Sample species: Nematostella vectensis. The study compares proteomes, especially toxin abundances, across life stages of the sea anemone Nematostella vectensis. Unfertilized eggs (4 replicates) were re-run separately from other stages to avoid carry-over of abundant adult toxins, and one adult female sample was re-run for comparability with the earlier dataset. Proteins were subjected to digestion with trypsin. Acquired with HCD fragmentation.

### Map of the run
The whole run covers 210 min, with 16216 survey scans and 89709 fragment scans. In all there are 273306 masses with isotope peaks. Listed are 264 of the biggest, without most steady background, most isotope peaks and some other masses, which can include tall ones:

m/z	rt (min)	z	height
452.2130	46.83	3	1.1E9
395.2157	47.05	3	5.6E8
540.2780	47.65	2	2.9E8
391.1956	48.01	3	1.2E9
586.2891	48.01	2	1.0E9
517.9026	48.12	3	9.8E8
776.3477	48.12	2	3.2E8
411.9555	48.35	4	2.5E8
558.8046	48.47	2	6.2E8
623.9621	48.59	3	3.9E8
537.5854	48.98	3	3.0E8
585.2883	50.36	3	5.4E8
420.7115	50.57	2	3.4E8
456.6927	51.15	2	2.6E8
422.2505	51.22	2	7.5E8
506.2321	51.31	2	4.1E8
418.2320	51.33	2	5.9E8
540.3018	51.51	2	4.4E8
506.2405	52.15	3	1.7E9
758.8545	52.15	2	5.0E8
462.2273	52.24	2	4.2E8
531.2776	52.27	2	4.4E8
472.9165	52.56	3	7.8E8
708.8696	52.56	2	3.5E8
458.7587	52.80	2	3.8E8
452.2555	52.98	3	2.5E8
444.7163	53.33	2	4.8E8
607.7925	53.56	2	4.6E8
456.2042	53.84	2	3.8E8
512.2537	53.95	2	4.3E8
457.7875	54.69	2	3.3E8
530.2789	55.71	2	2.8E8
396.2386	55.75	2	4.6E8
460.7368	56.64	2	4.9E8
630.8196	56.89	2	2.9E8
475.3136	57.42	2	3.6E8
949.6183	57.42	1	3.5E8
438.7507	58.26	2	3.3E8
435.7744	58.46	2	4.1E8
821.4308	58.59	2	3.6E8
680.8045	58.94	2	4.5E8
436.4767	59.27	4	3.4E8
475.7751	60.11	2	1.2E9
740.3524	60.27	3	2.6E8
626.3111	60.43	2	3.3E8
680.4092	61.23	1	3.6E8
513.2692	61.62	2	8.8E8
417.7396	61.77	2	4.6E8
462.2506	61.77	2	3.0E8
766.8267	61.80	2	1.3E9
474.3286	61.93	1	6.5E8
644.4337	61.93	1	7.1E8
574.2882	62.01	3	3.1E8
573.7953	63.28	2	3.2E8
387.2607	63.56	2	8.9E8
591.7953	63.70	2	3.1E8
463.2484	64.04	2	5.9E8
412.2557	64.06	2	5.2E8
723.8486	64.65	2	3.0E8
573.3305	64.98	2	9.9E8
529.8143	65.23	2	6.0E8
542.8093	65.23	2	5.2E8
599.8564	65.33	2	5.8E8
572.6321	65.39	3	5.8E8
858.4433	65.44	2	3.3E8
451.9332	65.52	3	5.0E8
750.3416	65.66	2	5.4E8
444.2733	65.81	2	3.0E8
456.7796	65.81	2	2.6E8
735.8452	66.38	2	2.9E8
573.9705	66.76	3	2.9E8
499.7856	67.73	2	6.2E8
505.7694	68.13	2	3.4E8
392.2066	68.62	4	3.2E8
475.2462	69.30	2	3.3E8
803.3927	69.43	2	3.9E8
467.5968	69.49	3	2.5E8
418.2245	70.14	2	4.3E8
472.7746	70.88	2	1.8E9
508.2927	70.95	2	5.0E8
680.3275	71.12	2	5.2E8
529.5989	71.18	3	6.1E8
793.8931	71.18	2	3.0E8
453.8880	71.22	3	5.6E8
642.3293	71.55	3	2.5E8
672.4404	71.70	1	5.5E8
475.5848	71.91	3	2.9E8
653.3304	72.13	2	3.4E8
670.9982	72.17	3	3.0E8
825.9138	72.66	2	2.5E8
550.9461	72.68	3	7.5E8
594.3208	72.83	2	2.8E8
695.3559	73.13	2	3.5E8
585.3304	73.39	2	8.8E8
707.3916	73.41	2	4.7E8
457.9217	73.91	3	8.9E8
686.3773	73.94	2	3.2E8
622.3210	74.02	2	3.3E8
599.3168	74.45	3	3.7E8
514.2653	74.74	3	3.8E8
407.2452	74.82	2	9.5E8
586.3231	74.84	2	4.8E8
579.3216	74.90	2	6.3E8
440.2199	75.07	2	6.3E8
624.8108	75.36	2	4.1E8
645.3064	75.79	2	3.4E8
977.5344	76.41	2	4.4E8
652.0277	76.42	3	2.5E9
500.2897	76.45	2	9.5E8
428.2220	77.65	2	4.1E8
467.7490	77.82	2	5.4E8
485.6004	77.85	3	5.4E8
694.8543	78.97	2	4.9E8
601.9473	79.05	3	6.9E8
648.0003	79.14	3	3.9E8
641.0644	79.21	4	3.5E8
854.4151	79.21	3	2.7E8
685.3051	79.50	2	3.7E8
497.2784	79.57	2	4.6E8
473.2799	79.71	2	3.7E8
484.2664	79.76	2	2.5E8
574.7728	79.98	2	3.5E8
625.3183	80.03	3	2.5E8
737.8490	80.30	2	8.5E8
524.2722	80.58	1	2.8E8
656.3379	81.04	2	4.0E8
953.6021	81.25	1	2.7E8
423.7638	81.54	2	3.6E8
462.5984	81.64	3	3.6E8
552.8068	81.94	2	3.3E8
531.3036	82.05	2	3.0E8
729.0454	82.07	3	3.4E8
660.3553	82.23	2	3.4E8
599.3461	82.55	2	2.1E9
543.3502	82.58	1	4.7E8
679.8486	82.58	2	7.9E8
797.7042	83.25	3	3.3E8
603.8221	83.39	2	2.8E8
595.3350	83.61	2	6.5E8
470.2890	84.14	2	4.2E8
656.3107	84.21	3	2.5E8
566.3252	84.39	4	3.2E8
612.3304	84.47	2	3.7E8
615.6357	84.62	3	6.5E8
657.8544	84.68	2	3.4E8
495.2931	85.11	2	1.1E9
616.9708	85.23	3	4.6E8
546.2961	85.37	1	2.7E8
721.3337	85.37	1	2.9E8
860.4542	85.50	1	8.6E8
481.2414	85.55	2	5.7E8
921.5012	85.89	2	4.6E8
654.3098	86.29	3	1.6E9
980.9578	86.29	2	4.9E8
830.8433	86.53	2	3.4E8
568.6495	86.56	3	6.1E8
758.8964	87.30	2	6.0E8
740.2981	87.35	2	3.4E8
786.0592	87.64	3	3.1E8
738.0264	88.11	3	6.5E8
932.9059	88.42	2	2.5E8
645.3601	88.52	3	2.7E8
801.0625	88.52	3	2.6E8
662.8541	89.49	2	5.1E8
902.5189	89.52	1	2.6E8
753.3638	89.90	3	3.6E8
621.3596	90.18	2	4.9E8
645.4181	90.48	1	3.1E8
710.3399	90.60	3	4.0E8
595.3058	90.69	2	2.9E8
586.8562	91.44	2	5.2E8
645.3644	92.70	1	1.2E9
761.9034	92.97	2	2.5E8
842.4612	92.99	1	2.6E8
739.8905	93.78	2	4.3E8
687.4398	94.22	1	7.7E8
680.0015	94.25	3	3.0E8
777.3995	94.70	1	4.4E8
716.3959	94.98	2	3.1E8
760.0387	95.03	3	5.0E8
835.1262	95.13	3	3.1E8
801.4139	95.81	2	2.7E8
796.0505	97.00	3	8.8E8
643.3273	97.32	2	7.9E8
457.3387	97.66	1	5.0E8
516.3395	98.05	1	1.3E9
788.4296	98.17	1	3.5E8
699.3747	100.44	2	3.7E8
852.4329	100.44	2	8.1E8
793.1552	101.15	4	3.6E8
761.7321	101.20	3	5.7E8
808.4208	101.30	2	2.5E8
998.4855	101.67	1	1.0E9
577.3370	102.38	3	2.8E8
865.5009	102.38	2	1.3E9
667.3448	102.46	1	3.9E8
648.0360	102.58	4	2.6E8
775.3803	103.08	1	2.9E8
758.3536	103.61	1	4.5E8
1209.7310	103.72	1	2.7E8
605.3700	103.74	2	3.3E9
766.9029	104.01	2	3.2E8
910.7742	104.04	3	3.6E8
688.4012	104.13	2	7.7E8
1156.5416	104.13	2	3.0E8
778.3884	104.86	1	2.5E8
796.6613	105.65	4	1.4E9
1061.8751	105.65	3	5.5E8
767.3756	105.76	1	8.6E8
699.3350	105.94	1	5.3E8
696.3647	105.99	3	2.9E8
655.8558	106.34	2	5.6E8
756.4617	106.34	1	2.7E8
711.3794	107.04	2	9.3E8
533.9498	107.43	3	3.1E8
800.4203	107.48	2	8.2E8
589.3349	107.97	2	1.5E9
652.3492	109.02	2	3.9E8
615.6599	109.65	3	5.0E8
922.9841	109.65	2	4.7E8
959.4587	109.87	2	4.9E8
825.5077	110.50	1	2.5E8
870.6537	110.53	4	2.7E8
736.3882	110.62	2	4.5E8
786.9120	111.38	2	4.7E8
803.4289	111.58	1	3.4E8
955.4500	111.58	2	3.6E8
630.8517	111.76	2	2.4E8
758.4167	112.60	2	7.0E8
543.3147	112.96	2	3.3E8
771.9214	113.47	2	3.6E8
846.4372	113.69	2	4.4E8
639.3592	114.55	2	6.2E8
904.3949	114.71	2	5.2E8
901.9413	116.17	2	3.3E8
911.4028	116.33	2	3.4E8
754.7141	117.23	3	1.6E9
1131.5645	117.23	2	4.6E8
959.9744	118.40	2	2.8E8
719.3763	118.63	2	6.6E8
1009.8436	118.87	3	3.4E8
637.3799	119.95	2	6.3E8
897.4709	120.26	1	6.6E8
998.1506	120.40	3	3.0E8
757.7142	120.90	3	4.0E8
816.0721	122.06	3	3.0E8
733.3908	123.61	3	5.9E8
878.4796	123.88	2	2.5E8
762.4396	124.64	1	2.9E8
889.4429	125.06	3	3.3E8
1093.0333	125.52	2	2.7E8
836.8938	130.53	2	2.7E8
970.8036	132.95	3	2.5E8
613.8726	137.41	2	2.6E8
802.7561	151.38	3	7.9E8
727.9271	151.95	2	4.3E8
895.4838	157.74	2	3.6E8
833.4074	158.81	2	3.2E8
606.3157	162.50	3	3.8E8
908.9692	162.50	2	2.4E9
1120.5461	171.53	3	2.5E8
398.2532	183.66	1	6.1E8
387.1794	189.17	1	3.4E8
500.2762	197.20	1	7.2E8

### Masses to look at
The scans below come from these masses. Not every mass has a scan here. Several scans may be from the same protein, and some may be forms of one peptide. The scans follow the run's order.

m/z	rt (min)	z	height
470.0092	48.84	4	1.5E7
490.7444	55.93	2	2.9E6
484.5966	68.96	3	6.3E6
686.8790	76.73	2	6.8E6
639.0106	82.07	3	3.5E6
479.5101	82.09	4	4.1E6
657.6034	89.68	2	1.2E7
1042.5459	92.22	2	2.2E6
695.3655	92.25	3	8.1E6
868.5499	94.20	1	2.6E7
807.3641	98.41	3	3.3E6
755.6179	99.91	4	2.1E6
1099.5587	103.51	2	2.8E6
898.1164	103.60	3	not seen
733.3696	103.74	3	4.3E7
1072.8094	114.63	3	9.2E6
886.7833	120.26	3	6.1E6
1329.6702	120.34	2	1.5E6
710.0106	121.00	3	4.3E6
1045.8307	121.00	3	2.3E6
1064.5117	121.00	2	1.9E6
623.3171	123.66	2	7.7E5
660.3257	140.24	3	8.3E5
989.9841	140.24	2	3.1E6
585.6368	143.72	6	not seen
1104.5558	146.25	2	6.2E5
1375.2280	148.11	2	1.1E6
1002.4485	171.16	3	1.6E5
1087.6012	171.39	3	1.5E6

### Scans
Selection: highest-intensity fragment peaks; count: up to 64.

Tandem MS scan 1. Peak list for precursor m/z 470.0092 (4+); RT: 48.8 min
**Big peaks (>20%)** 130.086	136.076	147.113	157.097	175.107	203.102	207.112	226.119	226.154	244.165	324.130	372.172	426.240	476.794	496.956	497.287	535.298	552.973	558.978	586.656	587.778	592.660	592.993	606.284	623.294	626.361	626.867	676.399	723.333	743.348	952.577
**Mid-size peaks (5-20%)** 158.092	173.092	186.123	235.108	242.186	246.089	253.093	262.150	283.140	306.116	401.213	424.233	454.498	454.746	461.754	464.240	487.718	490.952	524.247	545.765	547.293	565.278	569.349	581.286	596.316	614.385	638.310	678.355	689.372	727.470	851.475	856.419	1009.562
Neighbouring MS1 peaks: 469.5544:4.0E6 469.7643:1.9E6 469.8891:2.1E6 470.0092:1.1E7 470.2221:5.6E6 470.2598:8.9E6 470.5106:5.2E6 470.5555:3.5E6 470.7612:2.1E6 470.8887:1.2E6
Candidate sequences:
- AGELKPVSTAAPQPKPER via the M+1 peak, probability 0.70
From: Splicing factor 3B subunit 1 (NEMVEDRAFT_v1g241911, A7S041), if the peptide is right
Peak annotations:
401.21 y3
626.36 y5
851.48 y7
426.24 y7^2
461.75 y8^2
689.37 y13^2
158.09 y1-NH3

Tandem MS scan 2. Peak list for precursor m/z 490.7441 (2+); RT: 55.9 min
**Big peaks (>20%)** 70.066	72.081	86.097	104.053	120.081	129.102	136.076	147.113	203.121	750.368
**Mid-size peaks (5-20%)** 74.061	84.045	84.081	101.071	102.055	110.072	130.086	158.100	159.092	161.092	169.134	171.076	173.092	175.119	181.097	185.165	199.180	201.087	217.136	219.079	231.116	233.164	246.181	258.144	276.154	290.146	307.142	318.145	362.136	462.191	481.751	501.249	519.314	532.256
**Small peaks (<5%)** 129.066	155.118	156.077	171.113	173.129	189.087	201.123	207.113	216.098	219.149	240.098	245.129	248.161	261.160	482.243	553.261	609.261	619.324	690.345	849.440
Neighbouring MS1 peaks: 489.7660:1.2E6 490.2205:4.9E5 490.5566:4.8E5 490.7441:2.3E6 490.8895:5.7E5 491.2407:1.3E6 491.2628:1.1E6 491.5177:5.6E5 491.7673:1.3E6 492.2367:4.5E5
Candidate sequences:
- MVMETIEK, probability 0.80
From: Splicing factor 3B subunit 1 (NEMVEDRAFT_v1g241911, A7S041), if the peptide is right
Peak annotations:
147.11 y1
276.15 y2
619.32 y5
750.37 y6
849.44 y7
231.12 b2
129.10 y1-H2O
130.09 y1-NH3
258.14 y2-H2O
203.12 a2
362.14 internal MET
72.08 immonium V
74.06 immonium T
84.05 immonium E-H2O
84.08 immonium K-NH3
86.10 immonium L/I
102.06 immonium E
104.05 immonium M

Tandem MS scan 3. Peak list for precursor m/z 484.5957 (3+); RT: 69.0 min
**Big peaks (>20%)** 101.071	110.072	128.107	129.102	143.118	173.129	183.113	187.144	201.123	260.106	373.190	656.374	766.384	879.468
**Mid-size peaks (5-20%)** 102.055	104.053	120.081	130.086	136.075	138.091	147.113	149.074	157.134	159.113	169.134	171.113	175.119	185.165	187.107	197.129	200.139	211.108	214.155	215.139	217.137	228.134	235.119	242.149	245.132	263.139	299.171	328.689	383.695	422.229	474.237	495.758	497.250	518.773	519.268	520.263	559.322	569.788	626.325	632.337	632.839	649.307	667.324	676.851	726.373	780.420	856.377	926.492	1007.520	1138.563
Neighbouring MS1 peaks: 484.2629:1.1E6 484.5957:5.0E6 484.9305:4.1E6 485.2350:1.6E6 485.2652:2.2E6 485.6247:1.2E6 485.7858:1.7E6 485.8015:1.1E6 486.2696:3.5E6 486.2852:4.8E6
Candidate sequences:
- VTLMQIPERHEV, probability 0.99
From: RRM domain-containing protein (NEMVEDRAFT_v1g113484, A7SCN6)
Peak annotations:
766.38 y6
383.70 y6^2
879.47 y7
1007.52 y8
1138.56 y9
569.79 y9^2
626.33 y10^2
676.85 y11^2
201.12 b2
495.76 y8-NH3^2
183.11 b2-H2O
173.13 a2
373.19 internal LMQ
474.24 internal TLMQ
520.26 internal PERH
649.31 internal PERHE
101.07 immonium Q
102.06 immonium E
104.05 immonium M
110.07 immonium H

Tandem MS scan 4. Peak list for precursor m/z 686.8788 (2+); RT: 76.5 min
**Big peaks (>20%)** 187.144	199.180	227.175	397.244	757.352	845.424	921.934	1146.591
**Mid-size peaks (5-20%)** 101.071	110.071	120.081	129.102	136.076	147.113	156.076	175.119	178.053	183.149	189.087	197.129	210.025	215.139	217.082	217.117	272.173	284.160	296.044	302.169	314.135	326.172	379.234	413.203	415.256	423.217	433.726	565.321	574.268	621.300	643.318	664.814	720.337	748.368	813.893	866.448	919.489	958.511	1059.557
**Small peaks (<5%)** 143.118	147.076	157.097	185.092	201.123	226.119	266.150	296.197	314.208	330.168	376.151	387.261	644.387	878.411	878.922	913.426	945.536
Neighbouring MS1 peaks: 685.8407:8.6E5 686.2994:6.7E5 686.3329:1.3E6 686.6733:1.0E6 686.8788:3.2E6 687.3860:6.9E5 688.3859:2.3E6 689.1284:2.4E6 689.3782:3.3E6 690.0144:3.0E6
Candidate sequences:
- IISTLPSNQFPR, probability 0.99
From: Uncharacterized protein (NEMVEDRAFT_v1g244127, A7SBG1)
Peak annotations:
175.12 y1
272.17 y2
748.37 y6
845.42 y7
423.22 y7^2
958.51 y8
1059.56 y9
1146.59 y10
227.18 b2
314.21 b3
415.26 b4
296.20 b3-H2O
397.24 b4-H2O
199.18 a2
387.26 a4
284.16 internal IST-H2O
302.17 internal IST
101.07 immonium Q
120.08 immonium F

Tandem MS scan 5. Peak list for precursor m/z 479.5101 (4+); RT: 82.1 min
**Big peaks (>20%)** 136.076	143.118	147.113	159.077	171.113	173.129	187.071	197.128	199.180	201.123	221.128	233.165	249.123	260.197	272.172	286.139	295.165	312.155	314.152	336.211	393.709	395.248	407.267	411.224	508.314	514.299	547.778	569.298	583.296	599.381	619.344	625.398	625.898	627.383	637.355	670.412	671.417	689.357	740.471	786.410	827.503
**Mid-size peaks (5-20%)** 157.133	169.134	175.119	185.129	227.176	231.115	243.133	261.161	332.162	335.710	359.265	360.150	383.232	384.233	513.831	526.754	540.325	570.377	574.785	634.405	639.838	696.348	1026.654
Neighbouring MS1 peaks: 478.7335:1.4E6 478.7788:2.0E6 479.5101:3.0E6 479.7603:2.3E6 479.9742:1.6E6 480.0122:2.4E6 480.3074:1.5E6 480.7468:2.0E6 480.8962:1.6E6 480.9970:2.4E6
Candidate sequences:
- KDLDKEHIDAIETFLK, probability 0.90
From: CYRIA/CYRIB Rac1 binding domain-containing protein (NEMVEDRAFT_v1g242616, A7S3J0)
Peak annotations:
147.11 y1
260.20 y2
407.27 y3
508.31 y4
637.36 y5
547.78 b9^2
583.30 b10^2
639.84 b11^2
619.34 y5-H2O
574.79 b10-NH3^2

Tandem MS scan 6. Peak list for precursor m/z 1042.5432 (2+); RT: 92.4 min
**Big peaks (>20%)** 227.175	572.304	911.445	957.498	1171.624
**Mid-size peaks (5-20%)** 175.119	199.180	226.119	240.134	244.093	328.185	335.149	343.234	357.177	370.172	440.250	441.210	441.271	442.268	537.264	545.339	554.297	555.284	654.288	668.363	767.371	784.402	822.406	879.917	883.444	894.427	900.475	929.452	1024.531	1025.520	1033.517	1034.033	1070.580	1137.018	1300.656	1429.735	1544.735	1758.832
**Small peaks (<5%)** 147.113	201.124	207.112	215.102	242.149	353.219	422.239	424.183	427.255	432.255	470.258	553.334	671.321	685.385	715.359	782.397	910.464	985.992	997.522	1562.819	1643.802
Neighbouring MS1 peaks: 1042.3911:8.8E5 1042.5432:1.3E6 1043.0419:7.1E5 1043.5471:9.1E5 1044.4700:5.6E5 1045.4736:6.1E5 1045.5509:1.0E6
Candidate sequences:
- LLVDVDEETLGPEELKER, probability 0.99
From: Splicing factor 3B subunit 1 (NEMVEDRAFT_v1g241911, A7S041)
Peak annotations:
175.12 y1
432.26 y3
545.34 y4
900.48 y7
957.50 y8
1070.58 y9
1171.62 y10
1300.66 y11
715.36 y12^2
1544.74 y13
1643.80 y14
822.41 y14^2
1758.83 y15
879.92 y15^2
929.45 y16^2
985.99 y17^2
227.18 b2
441.27 b4
784.40 b7
883.44 y7-NH3
199.18 a2
1034.03 precursor-NH3^2
215.10 internal VD
328.19 internal LVD
427.26 internal LVDV

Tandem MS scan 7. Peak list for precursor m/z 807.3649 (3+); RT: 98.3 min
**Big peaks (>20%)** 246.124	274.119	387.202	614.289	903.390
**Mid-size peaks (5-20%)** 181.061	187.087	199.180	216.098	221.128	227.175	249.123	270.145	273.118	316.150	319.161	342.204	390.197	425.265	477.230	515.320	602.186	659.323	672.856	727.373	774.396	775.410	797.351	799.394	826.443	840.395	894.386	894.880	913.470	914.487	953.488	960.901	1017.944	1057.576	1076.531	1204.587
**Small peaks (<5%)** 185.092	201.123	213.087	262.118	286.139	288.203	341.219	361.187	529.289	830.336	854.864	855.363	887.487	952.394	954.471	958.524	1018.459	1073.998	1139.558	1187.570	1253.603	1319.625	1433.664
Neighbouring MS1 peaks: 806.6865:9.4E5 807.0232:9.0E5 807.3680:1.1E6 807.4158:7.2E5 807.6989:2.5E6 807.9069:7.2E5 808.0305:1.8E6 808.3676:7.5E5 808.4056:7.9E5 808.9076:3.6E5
Candidate sequences:
- SWLLDPDC(+57.02)NDQYSVIHSAGDK, probability 0.99
From: RRM domain-containing protein (NEMVEDRAFT_v1g113484, A7SCN6)
Peak annotations:
319.16 y3
390.20 y4
477.23 y5
614.29 y6
727.37 y7
826.44 y8
913.47 y9
1076.53 y10
1204.59 y11
1319.63 y12
1433.66 y13
797.35 y14^2
854.86 y15^2
903.39 y16^2
960.90 y17^2
274.12 b2
387.20 b3
187.09 y4-NH3^2
1187.57 y11-NH3
894.39 y16-H2O^2
894.88 y16-NH3^2
952.39 y17-NH3^2
246.12 a2
185.09 internal DP-CO
199.18 internal LL-CO
213.09 internal DP
216.10 internal SAG
227.18 internal LL
342.20 internal LLD
602.19 internal PDC(+57.02)ND
855.36 y15^2 isotope

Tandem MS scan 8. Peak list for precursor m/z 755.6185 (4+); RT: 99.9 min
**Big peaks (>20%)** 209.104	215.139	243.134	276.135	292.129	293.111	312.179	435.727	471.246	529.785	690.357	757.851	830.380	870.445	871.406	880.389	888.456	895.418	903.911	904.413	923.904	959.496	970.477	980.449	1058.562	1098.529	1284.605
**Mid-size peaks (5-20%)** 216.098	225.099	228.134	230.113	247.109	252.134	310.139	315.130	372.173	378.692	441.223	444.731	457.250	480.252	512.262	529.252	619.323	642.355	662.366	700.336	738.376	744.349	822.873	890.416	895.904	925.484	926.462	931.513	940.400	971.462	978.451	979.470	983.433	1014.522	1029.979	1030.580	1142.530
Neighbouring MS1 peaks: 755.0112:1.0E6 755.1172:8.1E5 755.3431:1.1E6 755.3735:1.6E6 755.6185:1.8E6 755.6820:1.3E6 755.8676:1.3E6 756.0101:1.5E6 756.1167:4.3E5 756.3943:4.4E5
Candidate sequences:
- RPTYTAPTAVLSDMTQGEQVDPFAEHR via the M+2 peak, probability 0.99
From: Splicing factor 3B subunit 1 (NEMVEDRAFT_v1g241911, A7S041)
Peak annotations:
312.18 y2
441.22 y3
512.26 y4
378.69 y6^2
871.41 y7
970.48 y8
1098.53 y9
1284.61 y11
822.87 y14^2
880.39 y15^2
923.90 y16^2
980.45 y17^2
1029.98 y18^2
744.35 y20^3
619.32 b5
690.36 b6
888.46 b8
444.73 b8^2
959.50 b9
480.25 b9^2
1058.56 b10
529.79 b10^2
738.38 y6-H2O
870.45 b8-H2O
435.73 b8-H2O^2
471.25 b9-H2O^2
662.37 a6
228.13 internal QV
230.11 internal TQ
315.13 internal QGE

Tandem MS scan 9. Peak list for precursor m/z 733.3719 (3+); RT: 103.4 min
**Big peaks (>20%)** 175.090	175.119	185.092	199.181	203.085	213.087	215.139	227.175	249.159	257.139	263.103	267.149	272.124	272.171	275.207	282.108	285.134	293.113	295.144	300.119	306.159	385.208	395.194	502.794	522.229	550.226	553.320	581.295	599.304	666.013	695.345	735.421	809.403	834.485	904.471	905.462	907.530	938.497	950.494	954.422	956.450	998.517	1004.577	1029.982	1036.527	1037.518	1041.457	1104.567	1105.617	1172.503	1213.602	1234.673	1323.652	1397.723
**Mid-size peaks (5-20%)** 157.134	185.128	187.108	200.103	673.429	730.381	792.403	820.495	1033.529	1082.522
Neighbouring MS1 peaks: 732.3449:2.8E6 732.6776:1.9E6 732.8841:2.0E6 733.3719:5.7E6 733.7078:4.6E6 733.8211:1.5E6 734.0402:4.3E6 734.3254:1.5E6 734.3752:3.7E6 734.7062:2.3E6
Candidate sequences:
- MAPDSISVYETPSFGLLDKK, probability 0.90
From: RRM domain-containing protein (NEMVEDRAFT_v1g113484, A7SCN6)
Peak annotations:
275.21 y2
673.43 y6
820.50 y7
907.53 y8
1004.58 y9
502.79 y9^2
1105.62 y10
553.32 y10^2
1234.67 y11
1397.72 y12
998.52 y18^2
666.01 y18^3
203.09 b2
187.11 y3-NH3^2
175.09 a2
282.11 internal PDS-H2O
300.12 internal PDS
599.30 internal PDSISV

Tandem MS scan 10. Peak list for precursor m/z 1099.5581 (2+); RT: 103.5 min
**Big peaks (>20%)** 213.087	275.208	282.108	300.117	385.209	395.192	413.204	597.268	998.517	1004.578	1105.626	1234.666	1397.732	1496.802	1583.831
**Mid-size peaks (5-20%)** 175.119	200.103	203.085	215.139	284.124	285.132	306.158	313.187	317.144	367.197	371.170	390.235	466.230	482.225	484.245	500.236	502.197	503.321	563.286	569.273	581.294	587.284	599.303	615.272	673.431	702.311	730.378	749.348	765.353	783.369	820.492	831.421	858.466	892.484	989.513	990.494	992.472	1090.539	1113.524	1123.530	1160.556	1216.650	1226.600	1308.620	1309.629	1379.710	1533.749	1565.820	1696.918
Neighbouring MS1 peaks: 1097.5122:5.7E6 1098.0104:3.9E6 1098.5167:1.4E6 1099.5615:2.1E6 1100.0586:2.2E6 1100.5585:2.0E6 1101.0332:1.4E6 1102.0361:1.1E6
The same neutral mass as scan 9, at another charge and at about the same time. The peaks in common include that scan's y2, y6, y7, y9, y10, y11, y12 and y18^2.
Candidate sequences:
- MAPDSISVYETPSFGLLDKK, probability 0.99
From: RRM domain-containing protein (NEMVEDRAFT_v1g113484, A7SCN6)
Peak annotations:
275.21 y2
390.24 y3
503.32 y4
673.43 y6
820.49 y7
1004.58 y9
1105.63 y10
1234.67 y11
1397.73 y12
1496.80 y13
1583.83 y14
1696.92 y15
892.48 y16^2
998.52 y18^2
203.09 b2
502.20 b5
702.31 b7
1216.65 y11-H2O
1379.71 y12-H2O
1565.82 y14-H2O
989.51 y18-H2O^2
597.27 b6-H2O
783.37 b8-H2O
213.09 internal PD
282.11 internal PDS-H2O
284.12 internal APD
300.12 internal PDS
413.20 internal PDSI
500.24 internal PDSIS
599.30 internal PDSISV

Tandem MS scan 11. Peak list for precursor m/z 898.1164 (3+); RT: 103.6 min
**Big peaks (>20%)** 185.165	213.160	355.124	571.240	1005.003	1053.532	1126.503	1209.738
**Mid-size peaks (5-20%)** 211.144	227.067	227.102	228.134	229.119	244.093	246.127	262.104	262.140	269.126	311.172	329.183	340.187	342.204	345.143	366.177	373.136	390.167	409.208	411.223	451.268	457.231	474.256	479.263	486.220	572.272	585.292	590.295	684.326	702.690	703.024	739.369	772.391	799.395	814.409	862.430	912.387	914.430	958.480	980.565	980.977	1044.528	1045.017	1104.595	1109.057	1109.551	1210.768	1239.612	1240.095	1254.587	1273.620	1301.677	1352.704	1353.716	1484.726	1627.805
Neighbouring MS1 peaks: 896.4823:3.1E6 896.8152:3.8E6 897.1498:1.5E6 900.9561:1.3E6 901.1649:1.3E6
Candidate sequences:
- LVEDQPPGNLPYLKPDDVQYFDK via the M+2 peak, probability 0.99
From: Splicing factor 3B subunit 1 (NEMVEDRAFT_v1g241911, A7S041)
Peak annotations:
262.14 y2
409.21 y3
572.27 y4
799.40 y6
914.43 y7
1126.50 y9
1254.59 y10
1627.81 y13
814.41 y13^2
1005.00 y17^2
1053.53 y18^2
1239.61 y21^2
213.16 b2
342.20 b3
457.23 b4
585.29 b5
862.43 y14-NH3^2
1044.53 y18-H2O^2
1045.02 y18-NH3^2
1109.06 y19-NH3^2
185.17 a2
211.14 internal LP
228.13 internal NL
229.12 internal VE
244.09 internal DQ
269.13 internal PGN
355.12 internal EDQ-H2O
366.18 internal PPGN
373.14 internal EDQ
479.26 internal PPGNL
1109.55 y19-NH3^2 isotope

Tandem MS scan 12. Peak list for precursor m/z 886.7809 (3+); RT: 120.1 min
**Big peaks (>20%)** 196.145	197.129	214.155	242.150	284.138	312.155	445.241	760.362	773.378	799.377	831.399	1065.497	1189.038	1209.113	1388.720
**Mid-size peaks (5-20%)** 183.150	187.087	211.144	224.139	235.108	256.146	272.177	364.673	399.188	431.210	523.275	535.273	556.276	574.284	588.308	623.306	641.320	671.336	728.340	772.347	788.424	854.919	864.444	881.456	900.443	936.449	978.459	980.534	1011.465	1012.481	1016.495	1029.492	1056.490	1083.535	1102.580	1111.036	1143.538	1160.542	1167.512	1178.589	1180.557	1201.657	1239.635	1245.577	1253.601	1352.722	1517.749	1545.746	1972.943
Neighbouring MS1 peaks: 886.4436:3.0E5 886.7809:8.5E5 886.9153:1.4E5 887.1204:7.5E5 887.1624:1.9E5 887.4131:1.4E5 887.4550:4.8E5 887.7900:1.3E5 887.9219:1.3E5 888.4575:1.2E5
Candidate sequences:
- QIPVDSLEMKEPIISFAWEPGGSK, probability 0.90
From: RRM domain-containing protein (NEMVEDRAFT_v1g113484, A7SCN6)
Peak annotations:
445.24 y5
574.28 y6
760.36 y7
831.40 y8
978.46 y9
1065.50 y10
1178.59 y11
1388.72 y13
1517.75 y14
1111.04 y20^2
1209.11 y22^2
242.15 b2
556.28 y6-H2O
224.14 b2-H2O
623.31 b6-NH3
864.44 b8-H2O
1253.60 b11-NH3
788.42 b14-H2O^2
214.16 a2
183.15 internal IP-CO
197.13 internal PV
211.14 internal IP
235.11 internal SF
312.16 internal PVD
399.19 internal PVDS

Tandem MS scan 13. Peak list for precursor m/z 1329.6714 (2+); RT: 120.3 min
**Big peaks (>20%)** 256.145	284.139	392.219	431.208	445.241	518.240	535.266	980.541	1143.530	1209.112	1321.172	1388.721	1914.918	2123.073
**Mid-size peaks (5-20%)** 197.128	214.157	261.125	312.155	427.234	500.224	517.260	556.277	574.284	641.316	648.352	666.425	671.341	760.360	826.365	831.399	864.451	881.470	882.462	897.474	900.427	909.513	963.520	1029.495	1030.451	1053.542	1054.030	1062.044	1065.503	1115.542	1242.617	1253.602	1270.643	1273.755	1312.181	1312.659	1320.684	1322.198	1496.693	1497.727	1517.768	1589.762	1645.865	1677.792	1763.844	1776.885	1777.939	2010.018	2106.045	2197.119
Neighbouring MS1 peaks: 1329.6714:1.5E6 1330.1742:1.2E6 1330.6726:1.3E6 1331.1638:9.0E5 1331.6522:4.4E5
The same neutral mass as scan 12, at another charge and at about the same time. Recurring here: that scan's y5, y6, y7, y8, y10, y13, y14 and y22^2.
Candidate sequences:
- QIPVDSLEMKEPIISFAWEPGGSK, probability 0.90
From: RRM domain-containing protein (NEMVEDRAFT_v1g113484, A7SCN6)
Peak annotations:
445.24 y5
574.28 y6
760.36 y7
831.40 y8
1065.50 y10
1388.72 y13
1517.77 y14
1645.87 y15
1776.89 y16
2106.05 y19
1053.54 y19^2
1209.11 y22^2
882.46 b8
1270.64 b11
427.23 y5-H2O
556.28 y6-H2O
864.45 b8-H2O
1253.60 b11-NH3
2197.12 b19-NH3
214.16 a2
1320.68 precursor-H2O^2
1321.17 precursor-NH3^2
312.16 internal PVD
641.32 internal PVDSLE

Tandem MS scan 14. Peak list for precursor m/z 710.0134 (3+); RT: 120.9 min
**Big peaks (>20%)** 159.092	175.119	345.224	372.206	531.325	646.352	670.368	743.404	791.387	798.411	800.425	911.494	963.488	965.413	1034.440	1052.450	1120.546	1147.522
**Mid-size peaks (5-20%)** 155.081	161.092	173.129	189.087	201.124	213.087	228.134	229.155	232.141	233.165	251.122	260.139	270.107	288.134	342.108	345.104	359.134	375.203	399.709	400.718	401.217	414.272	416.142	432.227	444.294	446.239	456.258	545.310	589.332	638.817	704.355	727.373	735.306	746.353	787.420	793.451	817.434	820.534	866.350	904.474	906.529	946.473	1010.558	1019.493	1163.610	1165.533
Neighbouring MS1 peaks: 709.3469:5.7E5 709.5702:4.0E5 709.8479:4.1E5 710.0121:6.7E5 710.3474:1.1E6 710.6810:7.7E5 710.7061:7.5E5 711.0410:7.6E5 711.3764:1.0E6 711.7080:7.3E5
Candidate sequences:
- TSFFDHMVSLYGPDSVIGR, probability 0.99
From: Superoxide dismutase copper/zinc binding domain-containing protein (NEMVEDRAFT_v1g3582, A7RX84)
Peak annotations:
175.12 y1
232.14 y2
345.22 y3
444.29 y4
531.33 y5
646.35 y6
743.40 y7
372.21 y7^2
800.43 y8
400.72 y8^2
963.49 y9
1163.61 y11
189.09 b2
735.31 b6
866.35 b7
965.41 b8
1052.45 b9
1165.53 b10
1034.44 b9-H2O
1147.52 b10-H2O
161.09 a2
155.08 internal GP
173.13 internal SL-CO
201.12 internal SL
213.09 internal PD
270.11 internal GPD
Probably co-isolated: QREEALALVTDLSDSLVDR, 3+, precursor 710.71. Ions: y5 589.33, y6 704.36, b6 727.37, y7 791.39, b7 798.41, y8 904.47, b8 911.49, b9 1010.56, y10 1120.55

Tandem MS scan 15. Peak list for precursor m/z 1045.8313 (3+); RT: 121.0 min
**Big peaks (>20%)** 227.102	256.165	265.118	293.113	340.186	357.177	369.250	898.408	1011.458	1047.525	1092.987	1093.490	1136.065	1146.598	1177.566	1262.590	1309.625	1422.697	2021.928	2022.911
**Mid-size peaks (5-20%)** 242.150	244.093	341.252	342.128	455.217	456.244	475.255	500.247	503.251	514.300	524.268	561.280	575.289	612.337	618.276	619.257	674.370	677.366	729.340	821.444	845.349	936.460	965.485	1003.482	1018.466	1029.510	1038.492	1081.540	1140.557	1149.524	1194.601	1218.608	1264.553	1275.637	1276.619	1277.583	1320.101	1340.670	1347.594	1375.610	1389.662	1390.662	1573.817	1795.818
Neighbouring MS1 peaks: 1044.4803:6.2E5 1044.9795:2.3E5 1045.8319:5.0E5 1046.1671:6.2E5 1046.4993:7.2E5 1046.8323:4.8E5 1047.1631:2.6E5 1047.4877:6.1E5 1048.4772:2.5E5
Candidate sequences:
- YEYGSTGVLEYYHANLEPIMQYPELR, probability 0.90
From: CYRIA/CYRIB Rac1 binding domain-containing protein (NEMVEDRAFT_v1g242616, A7S3J0)
Peak annotations:
514.30 y4
677.37 y5
936.46 y7
1146.60 y9
1275.64 y10
1573.82 y13
1340.67 y23^2
293.11 b2
265.12 a2

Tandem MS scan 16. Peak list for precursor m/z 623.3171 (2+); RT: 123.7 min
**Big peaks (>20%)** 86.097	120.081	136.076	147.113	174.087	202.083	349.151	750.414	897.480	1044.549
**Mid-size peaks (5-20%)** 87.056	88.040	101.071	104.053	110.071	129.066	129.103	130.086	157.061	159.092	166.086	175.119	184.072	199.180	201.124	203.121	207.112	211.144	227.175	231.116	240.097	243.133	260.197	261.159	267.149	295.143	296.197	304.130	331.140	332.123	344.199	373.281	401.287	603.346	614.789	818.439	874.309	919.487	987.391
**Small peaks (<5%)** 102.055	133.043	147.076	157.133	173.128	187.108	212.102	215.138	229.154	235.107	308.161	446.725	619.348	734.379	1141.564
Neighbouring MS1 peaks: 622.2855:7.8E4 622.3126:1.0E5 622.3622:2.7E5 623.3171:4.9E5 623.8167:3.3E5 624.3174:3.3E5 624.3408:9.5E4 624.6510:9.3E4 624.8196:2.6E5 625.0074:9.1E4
Candidate sequences:
- NSFFFSDLLR, probability 0.99
From: CYRIA/CYRIB Rac1 binding domain-containing protein (NEMVEDRAFT_v1g242616, A7S3J0)
Peak annotations:
175.12 y1
401.29 y3
603.35 y5
750.41 y6
897.48 y7
1044.55 y8
202.08 b2
349.15 b3
184.07 b2-H2O
331.14 b3-H2O
332.12 b3-NH3
87.06 a1
174.09 a2
199.18 internal LL-CO
207.11 internal SF-CO
227.18 internal LL
235.11 internal SF
267.15 internal FF-CO
295.14 internal FF
86.10 immonium L/I
88.04 immonium D
120.08 immonium F

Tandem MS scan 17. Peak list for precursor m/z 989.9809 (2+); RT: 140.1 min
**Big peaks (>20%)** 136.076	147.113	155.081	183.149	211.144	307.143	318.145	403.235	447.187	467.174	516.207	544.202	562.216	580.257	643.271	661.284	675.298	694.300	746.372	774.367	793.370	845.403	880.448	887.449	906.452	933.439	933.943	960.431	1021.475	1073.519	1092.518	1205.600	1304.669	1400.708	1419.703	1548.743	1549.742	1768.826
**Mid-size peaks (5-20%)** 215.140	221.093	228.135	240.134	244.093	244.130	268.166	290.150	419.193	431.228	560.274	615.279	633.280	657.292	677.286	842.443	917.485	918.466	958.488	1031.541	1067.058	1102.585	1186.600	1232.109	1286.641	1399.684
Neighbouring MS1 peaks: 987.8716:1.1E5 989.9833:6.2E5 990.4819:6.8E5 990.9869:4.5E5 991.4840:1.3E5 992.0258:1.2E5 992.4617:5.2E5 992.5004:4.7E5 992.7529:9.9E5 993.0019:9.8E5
Candidate sequences:
- IPGYEDVLADIVNLC(+57.02)C(+57.02)K, probability 0.99
From: CYRIA/CYRIB Rac1 binding domain-containing protein (NEMVEDRAFT_v1g242616, A7S3J0)
Peak annotations:
147.11 y1
307.14 y2
467.17 y3
580.26 y4
694.30 y5
793.37 y6
906.45 y7
1021.48 y8
1092.52 y9
1205.60 y10
1304.67 y11
1419.70 y12
1548.74 y13
1768.83 y15
933.44 y16^2
211.14 b2
268.17 b3
431.23 b4
560.27 b5
675.30 b6
774.37 b7
887.45 b8
958.49 b9
1073.52 b10
1186.60 b11
657.29 b6-H2O
183.15 a2
403.24 a4
746.37 a7
155.08 internal PG
221.09 internal GY
228.14 internal NL
318.15 internal PGY
447.19 internal PGYE
562.22 internal PGYED
661.28 internal PGYEDV
136.08 immonium Y
933.94 y16^2 isotope
1549.74 y13 isotope

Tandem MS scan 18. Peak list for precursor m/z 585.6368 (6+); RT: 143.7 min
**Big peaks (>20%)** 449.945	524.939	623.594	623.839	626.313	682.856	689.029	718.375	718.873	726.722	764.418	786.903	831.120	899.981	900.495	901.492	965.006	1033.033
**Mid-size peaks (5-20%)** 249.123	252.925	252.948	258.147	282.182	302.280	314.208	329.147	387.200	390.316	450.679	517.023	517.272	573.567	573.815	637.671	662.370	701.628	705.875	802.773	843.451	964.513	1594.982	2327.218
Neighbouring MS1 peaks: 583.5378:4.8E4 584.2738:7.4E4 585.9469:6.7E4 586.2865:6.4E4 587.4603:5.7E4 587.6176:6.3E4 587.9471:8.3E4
Candidate sequences:
- VSIGDGC(+57.02)NDVSIIIHELLHALGVAHEQSRPDR via the M+1 peak, probability 0.85
From: Metalloendopeptidase (NEMVEDRAFT_v1g94744, A7RVD0)
Peak annotations:
387.20 y3
626.31 y11^2
682.86 y12^2
718.38 y13^2
786.90 y14^2
524.94 y14^3
843.45 y15^2
899.98 y16^2
964.51 y17^2
1033.03 y18^2
689.03 y18^3
726.72 y19^3
764.42 y20^3
831.12 y22^3
282.18 b3-H2O
258.15 internal SIG
314.21 internal SII
329.15 internal NDV
718.87 y13^2 isotope
965.01 y17^2 isotope

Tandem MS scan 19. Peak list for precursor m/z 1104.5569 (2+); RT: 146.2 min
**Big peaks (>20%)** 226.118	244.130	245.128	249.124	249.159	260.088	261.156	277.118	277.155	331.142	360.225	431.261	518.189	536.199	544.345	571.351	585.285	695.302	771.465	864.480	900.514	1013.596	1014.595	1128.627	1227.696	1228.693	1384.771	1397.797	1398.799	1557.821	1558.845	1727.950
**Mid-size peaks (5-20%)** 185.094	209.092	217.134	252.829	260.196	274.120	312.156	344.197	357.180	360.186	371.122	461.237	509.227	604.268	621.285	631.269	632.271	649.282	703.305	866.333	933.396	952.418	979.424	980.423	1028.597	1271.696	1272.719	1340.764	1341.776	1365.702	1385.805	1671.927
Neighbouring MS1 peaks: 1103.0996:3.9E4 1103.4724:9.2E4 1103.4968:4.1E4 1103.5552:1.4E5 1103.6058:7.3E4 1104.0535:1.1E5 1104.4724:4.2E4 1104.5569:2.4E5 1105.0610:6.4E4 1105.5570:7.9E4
Candidate sequences:
- FESGDLC(+57.02)GIVDLENLLAVNK via the M+2 peak, probability 0.99
From: CYRIA/CYRIB Rac1 binding domain-containing protein (NEMVEDRAFT_v1g242616, A7S3J0)
Peak annotations:
261.16 y2
360.23 y3
431.26 y4
544.35 y5
771.47 y7
900.51 y8
1013.60 y9
1128.63 y10
1227.70 y11
1340.76 y12
1397.80 y13
1557.82 y14
277.12 b2
536.20 b5
649.28 b6
866.33 b8
979.42 b9
244.13 y2-NH3
518.19 b5-H2O
631.27 b6-H2O
249.12 a2
621.29 a6
260.09 internal SGD
274.12 internal LC(+57.02)
331.14 internal LC(+57.02)G
632.27 b6-H2O isotope
980.42 b9 isotope
1014.60 y9 isotope
1228.69 y11 isotope
1341.78 y12 isotope
1398.80 y13 isotope

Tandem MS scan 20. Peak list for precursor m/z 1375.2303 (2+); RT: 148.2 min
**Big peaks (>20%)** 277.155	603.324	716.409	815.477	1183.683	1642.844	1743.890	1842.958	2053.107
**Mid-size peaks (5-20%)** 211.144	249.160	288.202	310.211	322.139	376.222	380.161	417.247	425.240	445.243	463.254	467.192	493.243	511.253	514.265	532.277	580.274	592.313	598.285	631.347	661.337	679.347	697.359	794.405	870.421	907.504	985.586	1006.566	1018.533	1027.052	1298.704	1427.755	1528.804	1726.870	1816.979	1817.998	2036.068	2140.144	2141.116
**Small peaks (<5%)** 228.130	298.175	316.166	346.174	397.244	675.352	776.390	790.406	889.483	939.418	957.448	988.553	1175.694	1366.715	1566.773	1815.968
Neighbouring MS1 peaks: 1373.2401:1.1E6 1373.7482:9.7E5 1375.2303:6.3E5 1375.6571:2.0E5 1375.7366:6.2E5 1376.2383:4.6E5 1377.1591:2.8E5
Candidate sequences:
- YLVSFSPIVTNTEDPTGIVIWEIR, probability 0.99
From: RRM domain-containing protein (NEMVEDRAFT_v1g113484, A7SCN6)
Peak annotations:
288.20 y2
417.25 y3
603.32 y4
716.41 y5
815.48 y6
985.59 y8
1183.68 y10
1298.70 y11
1427.76 y12
1528.80 y13
1642.84 y14
1743.89 y15
1842.96 y16
2053.11 y18
1027.05 y18^2
2140.14 y19
277.16 b2
376.22 b3
463.25 b4
697.36 b6
794.41 b7
907.50 b8
1006.57 b9
1566.77 b14
1726.87 y15-NH3
2036.07 y18-NH3
1018.53 y18-NH3^2
445.24 b4-H2O
592.31 b5-H2O
679.35 b6-H2O
776.39 b7-H2O
889.48 b8-H2O
988.55 b9-H2O
249.16 a2
1366.72 precursor-NH3^2
211.14 internal PI
298.18 internal SPI
310.21 internal PIV
322.14 internal SFS
397.24 internal SPIV

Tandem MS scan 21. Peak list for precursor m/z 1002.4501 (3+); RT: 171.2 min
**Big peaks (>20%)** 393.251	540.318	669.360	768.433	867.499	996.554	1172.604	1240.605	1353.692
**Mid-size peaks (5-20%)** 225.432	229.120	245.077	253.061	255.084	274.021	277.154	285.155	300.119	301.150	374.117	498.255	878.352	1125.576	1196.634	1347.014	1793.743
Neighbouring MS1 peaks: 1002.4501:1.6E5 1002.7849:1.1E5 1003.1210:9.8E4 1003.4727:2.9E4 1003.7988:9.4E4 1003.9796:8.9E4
Candidate sequences:
- NGLDTDDFESETAQEIDEEVVEFFVK, probability 0.90
From: RRM domain-containing protein (NEMVEDRAFT_v1g113484, A7SCN6)
Peak annotations:
393.25 y3
540.32 y4
669.36 y5
768.43 y6
867.50 y7
996.55 y8
1125.58 y9
1240.61 y10
1353.69 y11
285.16 b3
878.35 b8
229.12 internal LD
245.08 internal DE
301.15 internal TAQ
374.12 internal DEE

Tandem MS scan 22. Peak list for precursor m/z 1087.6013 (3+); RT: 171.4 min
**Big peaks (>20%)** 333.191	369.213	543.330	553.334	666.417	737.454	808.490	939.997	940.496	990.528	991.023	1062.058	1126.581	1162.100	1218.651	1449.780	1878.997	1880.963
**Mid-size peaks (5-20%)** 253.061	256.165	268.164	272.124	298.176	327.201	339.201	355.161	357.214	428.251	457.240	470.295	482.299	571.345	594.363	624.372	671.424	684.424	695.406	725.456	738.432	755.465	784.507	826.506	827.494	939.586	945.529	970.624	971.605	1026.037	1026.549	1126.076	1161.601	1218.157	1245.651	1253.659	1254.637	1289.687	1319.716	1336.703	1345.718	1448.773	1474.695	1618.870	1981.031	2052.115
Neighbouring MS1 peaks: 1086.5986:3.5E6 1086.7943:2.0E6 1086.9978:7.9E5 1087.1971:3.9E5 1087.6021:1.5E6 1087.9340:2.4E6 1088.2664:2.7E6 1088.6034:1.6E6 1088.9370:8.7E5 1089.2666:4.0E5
Candidate sequences:
- TITALALAALAEAATPYGIESFDSVLKPLWK, probability 0.99
From: Splicing factor 3B subunit 1 (NEMVEDRAFT_v1g241911, A7S041)
Peak annotations:
333.19 y2
543.33 y4
671.42 y5
784.51 y6
970.62 y8
1319.72 y11
1448.77 y12
1618.87 y14
1879.00 y16
940.00 y16^2
990.53 y17^2
1026.04 y18^2
1126.08 y20^2
1161.60 y21^2
1218.16 y22^2
1253.66 y23^2
1345.72 y25^2
571.35 b6
684.42 b7
755.47 b8
826.51 b9
939.59 b10
1336.70 y25-H2O^2
298.18 b3-H2O
369.21 b4-H2O
482.30 b5-H2O
553.33 b6-H2O
666.42 b7-H2O
737.45 b8-H2O
808.49 b9-H2O
256.17 internal ALA
272.12 internal AEA
327.20 internal ALAA
357.21 internal TALA
940.50 y16^2 isotope
991.02 y17^2 isotope
1162.10 y21^2 isotope
1218.65 y22^2 isotope

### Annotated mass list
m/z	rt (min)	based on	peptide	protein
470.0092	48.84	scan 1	AGELKPVSTAAPQPKPER via the M+1 peak (uncertain)	Splicing factor 3B subunit 1 (A7S041), if the peptide is right
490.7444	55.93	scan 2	MVMETIEK (uncertain)	Splicing factor 3B subunit 1 (A7S041), if the peptide is right
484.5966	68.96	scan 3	VTLMQIPERHEV	RRM domain-containing protein (A7SCN6)
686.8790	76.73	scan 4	IISTLPSNQFPR	Uncharacterized protein (A7SBG1)
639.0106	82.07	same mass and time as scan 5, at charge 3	KDLDKEHIDAIETFLK	CYRIA/CYRIB Rac1 binding domain-containing protein (A7S3J0)
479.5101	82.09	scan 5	KDLDKEHIDAIETFLK	CYRIA/CYRIB Rac1 binding domain-containing protein (A7S3J0)
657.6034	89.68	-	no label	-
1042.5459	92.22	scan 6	LLVDVDEETLGPEELKER	Splicing factor 3B subunit 1 (A7S041)
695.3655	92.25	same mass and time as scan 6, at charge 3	LLVDVDEETLGPEELKER	Splicing factor 3B subunit 1 (A7S041)
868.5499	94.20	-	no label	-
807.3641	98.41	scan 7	SWLLDPDC(+57.02)NDQYSVIHSAGDK	RRM domain-containing protein (A7SCN6)
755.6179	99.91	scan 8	RPTYTAPTAVLSDMTQGEQVDPFAEHR via the M+2 peak	Splicing factor 3B subunit 1 (A7S041)
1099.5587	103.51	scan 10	MAPDSISVYETPSFGLLDKK	RRM domain-containing protein (A7SCN6)
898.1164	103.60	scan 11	LVEDQPPGNLPYLKPDDVQYFDK via the M+2 peak	Splicing factor 3B subunit 1 (A7S041)
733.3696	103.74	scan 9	MAPDSISVYETPSFGLLDKK	RRM domain-containing protein (A7SCN6)
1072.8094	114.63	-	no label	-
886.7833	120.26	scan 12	QIPVDSLEMKEPIISFAWEPGGSK	RRM domain-containing protein (A7SCN6)
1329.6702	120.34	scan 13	QIPVDSLEMKEPIISFAWEPGGSK	RRM domain-containing protein (A7SCN6)
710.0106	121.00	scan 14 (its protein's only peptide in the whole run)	TSFFDHMVSLYGPDSVIGR	Superoxide dismutase copper/zinc binding domain-containing protein (A7RX84) (rests on one peptide)
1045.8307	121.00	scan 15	YEYGSTGVLEYYHANLEPIMQYPELR	CYRIA/CYRIB Rac1 binding domain-containing protein (A7S3J0)
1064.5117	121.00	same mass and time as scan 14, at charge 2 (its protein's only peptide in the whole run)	TSFFDHMVSLYGPDSVIGR	Superoxide dismutase copper/zinc binding domain-containing protein (A7RX84) (rests on one peptide)
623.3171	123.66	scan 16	NSFFFSDLLR	CYRIA/CYRIB Rac1 binding domain-containing protein (A7S3J0)
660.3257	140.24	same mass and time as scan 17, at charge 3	IPGYEDVLADIVNLC(+57.02)C(+57.02)K	CYRIA/CYRIB Rac1 binding domain-containing protein (A7S3J0)
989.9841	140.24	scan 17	IPGYEDVLADIVNLC(+57.02)C(+57.02)K	CYRIA/CYRIB Rac1 binding domain-containing protein (A7S3J0)
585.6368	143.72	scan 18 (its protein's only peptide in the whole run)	VSIGDGC(+57.02)NDVSIIIHELLHALGVAHEQSRPDR via the M+1 peak	Metalloendopeptidase (A7RVD0) (rests on one peptide)
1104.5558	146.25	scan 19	FESGDLC(+57.02)GIVDLENLLAVNK via the M+2 peak	CYRIA/CYRIB Rac1 binding domain-containing protein (A7S3J0)
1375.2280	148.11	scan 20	YLVSFSPIVTNTEDPTGIVIWEIR	RRM domain-containing protein (A7SCN6)
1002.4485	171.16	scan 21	NGLDTDDFESETAQEIDEEVVEFFVK	RRM domain-containing protein (A7SCN6)
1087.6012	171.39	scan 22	TITALALAALAEAATPYGIESFDSVLKPLWK	Splicing factor 3B subunit 1 (A7S041)

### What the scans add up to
- Scans 3, 7, 9, 10, 12, 13, 20 and 21: 6 peptides of RRM domain-containing protein (NEMVEDRAFT_v1g113484, A7SCN6). These scans cover residues 129-149, 221-244, 275-294, 327-338, 387-410 and 614-639 of its 647 residues.
- Scans 5, 15, 16, 17 and 19: 5 peptides of CYRIA/CYRIB Rac1 binding domain-containing protein (NEMVEDRAFT_v1g242616, A7S3J0). These scans cover residues 107-123, 734-759, 947-966 and 1125-1150 of its 1332 residues.
- Scans 6, 8, 11 and 22: 4 peptides of Splicing factor 3B subunit 1 (NEMVEDRAFT_v1g241911, A7S041). These scans cover residues 89-115, 476-516 and 724-754 of its 1325 residues. Scans 1 and 2 may belong here too.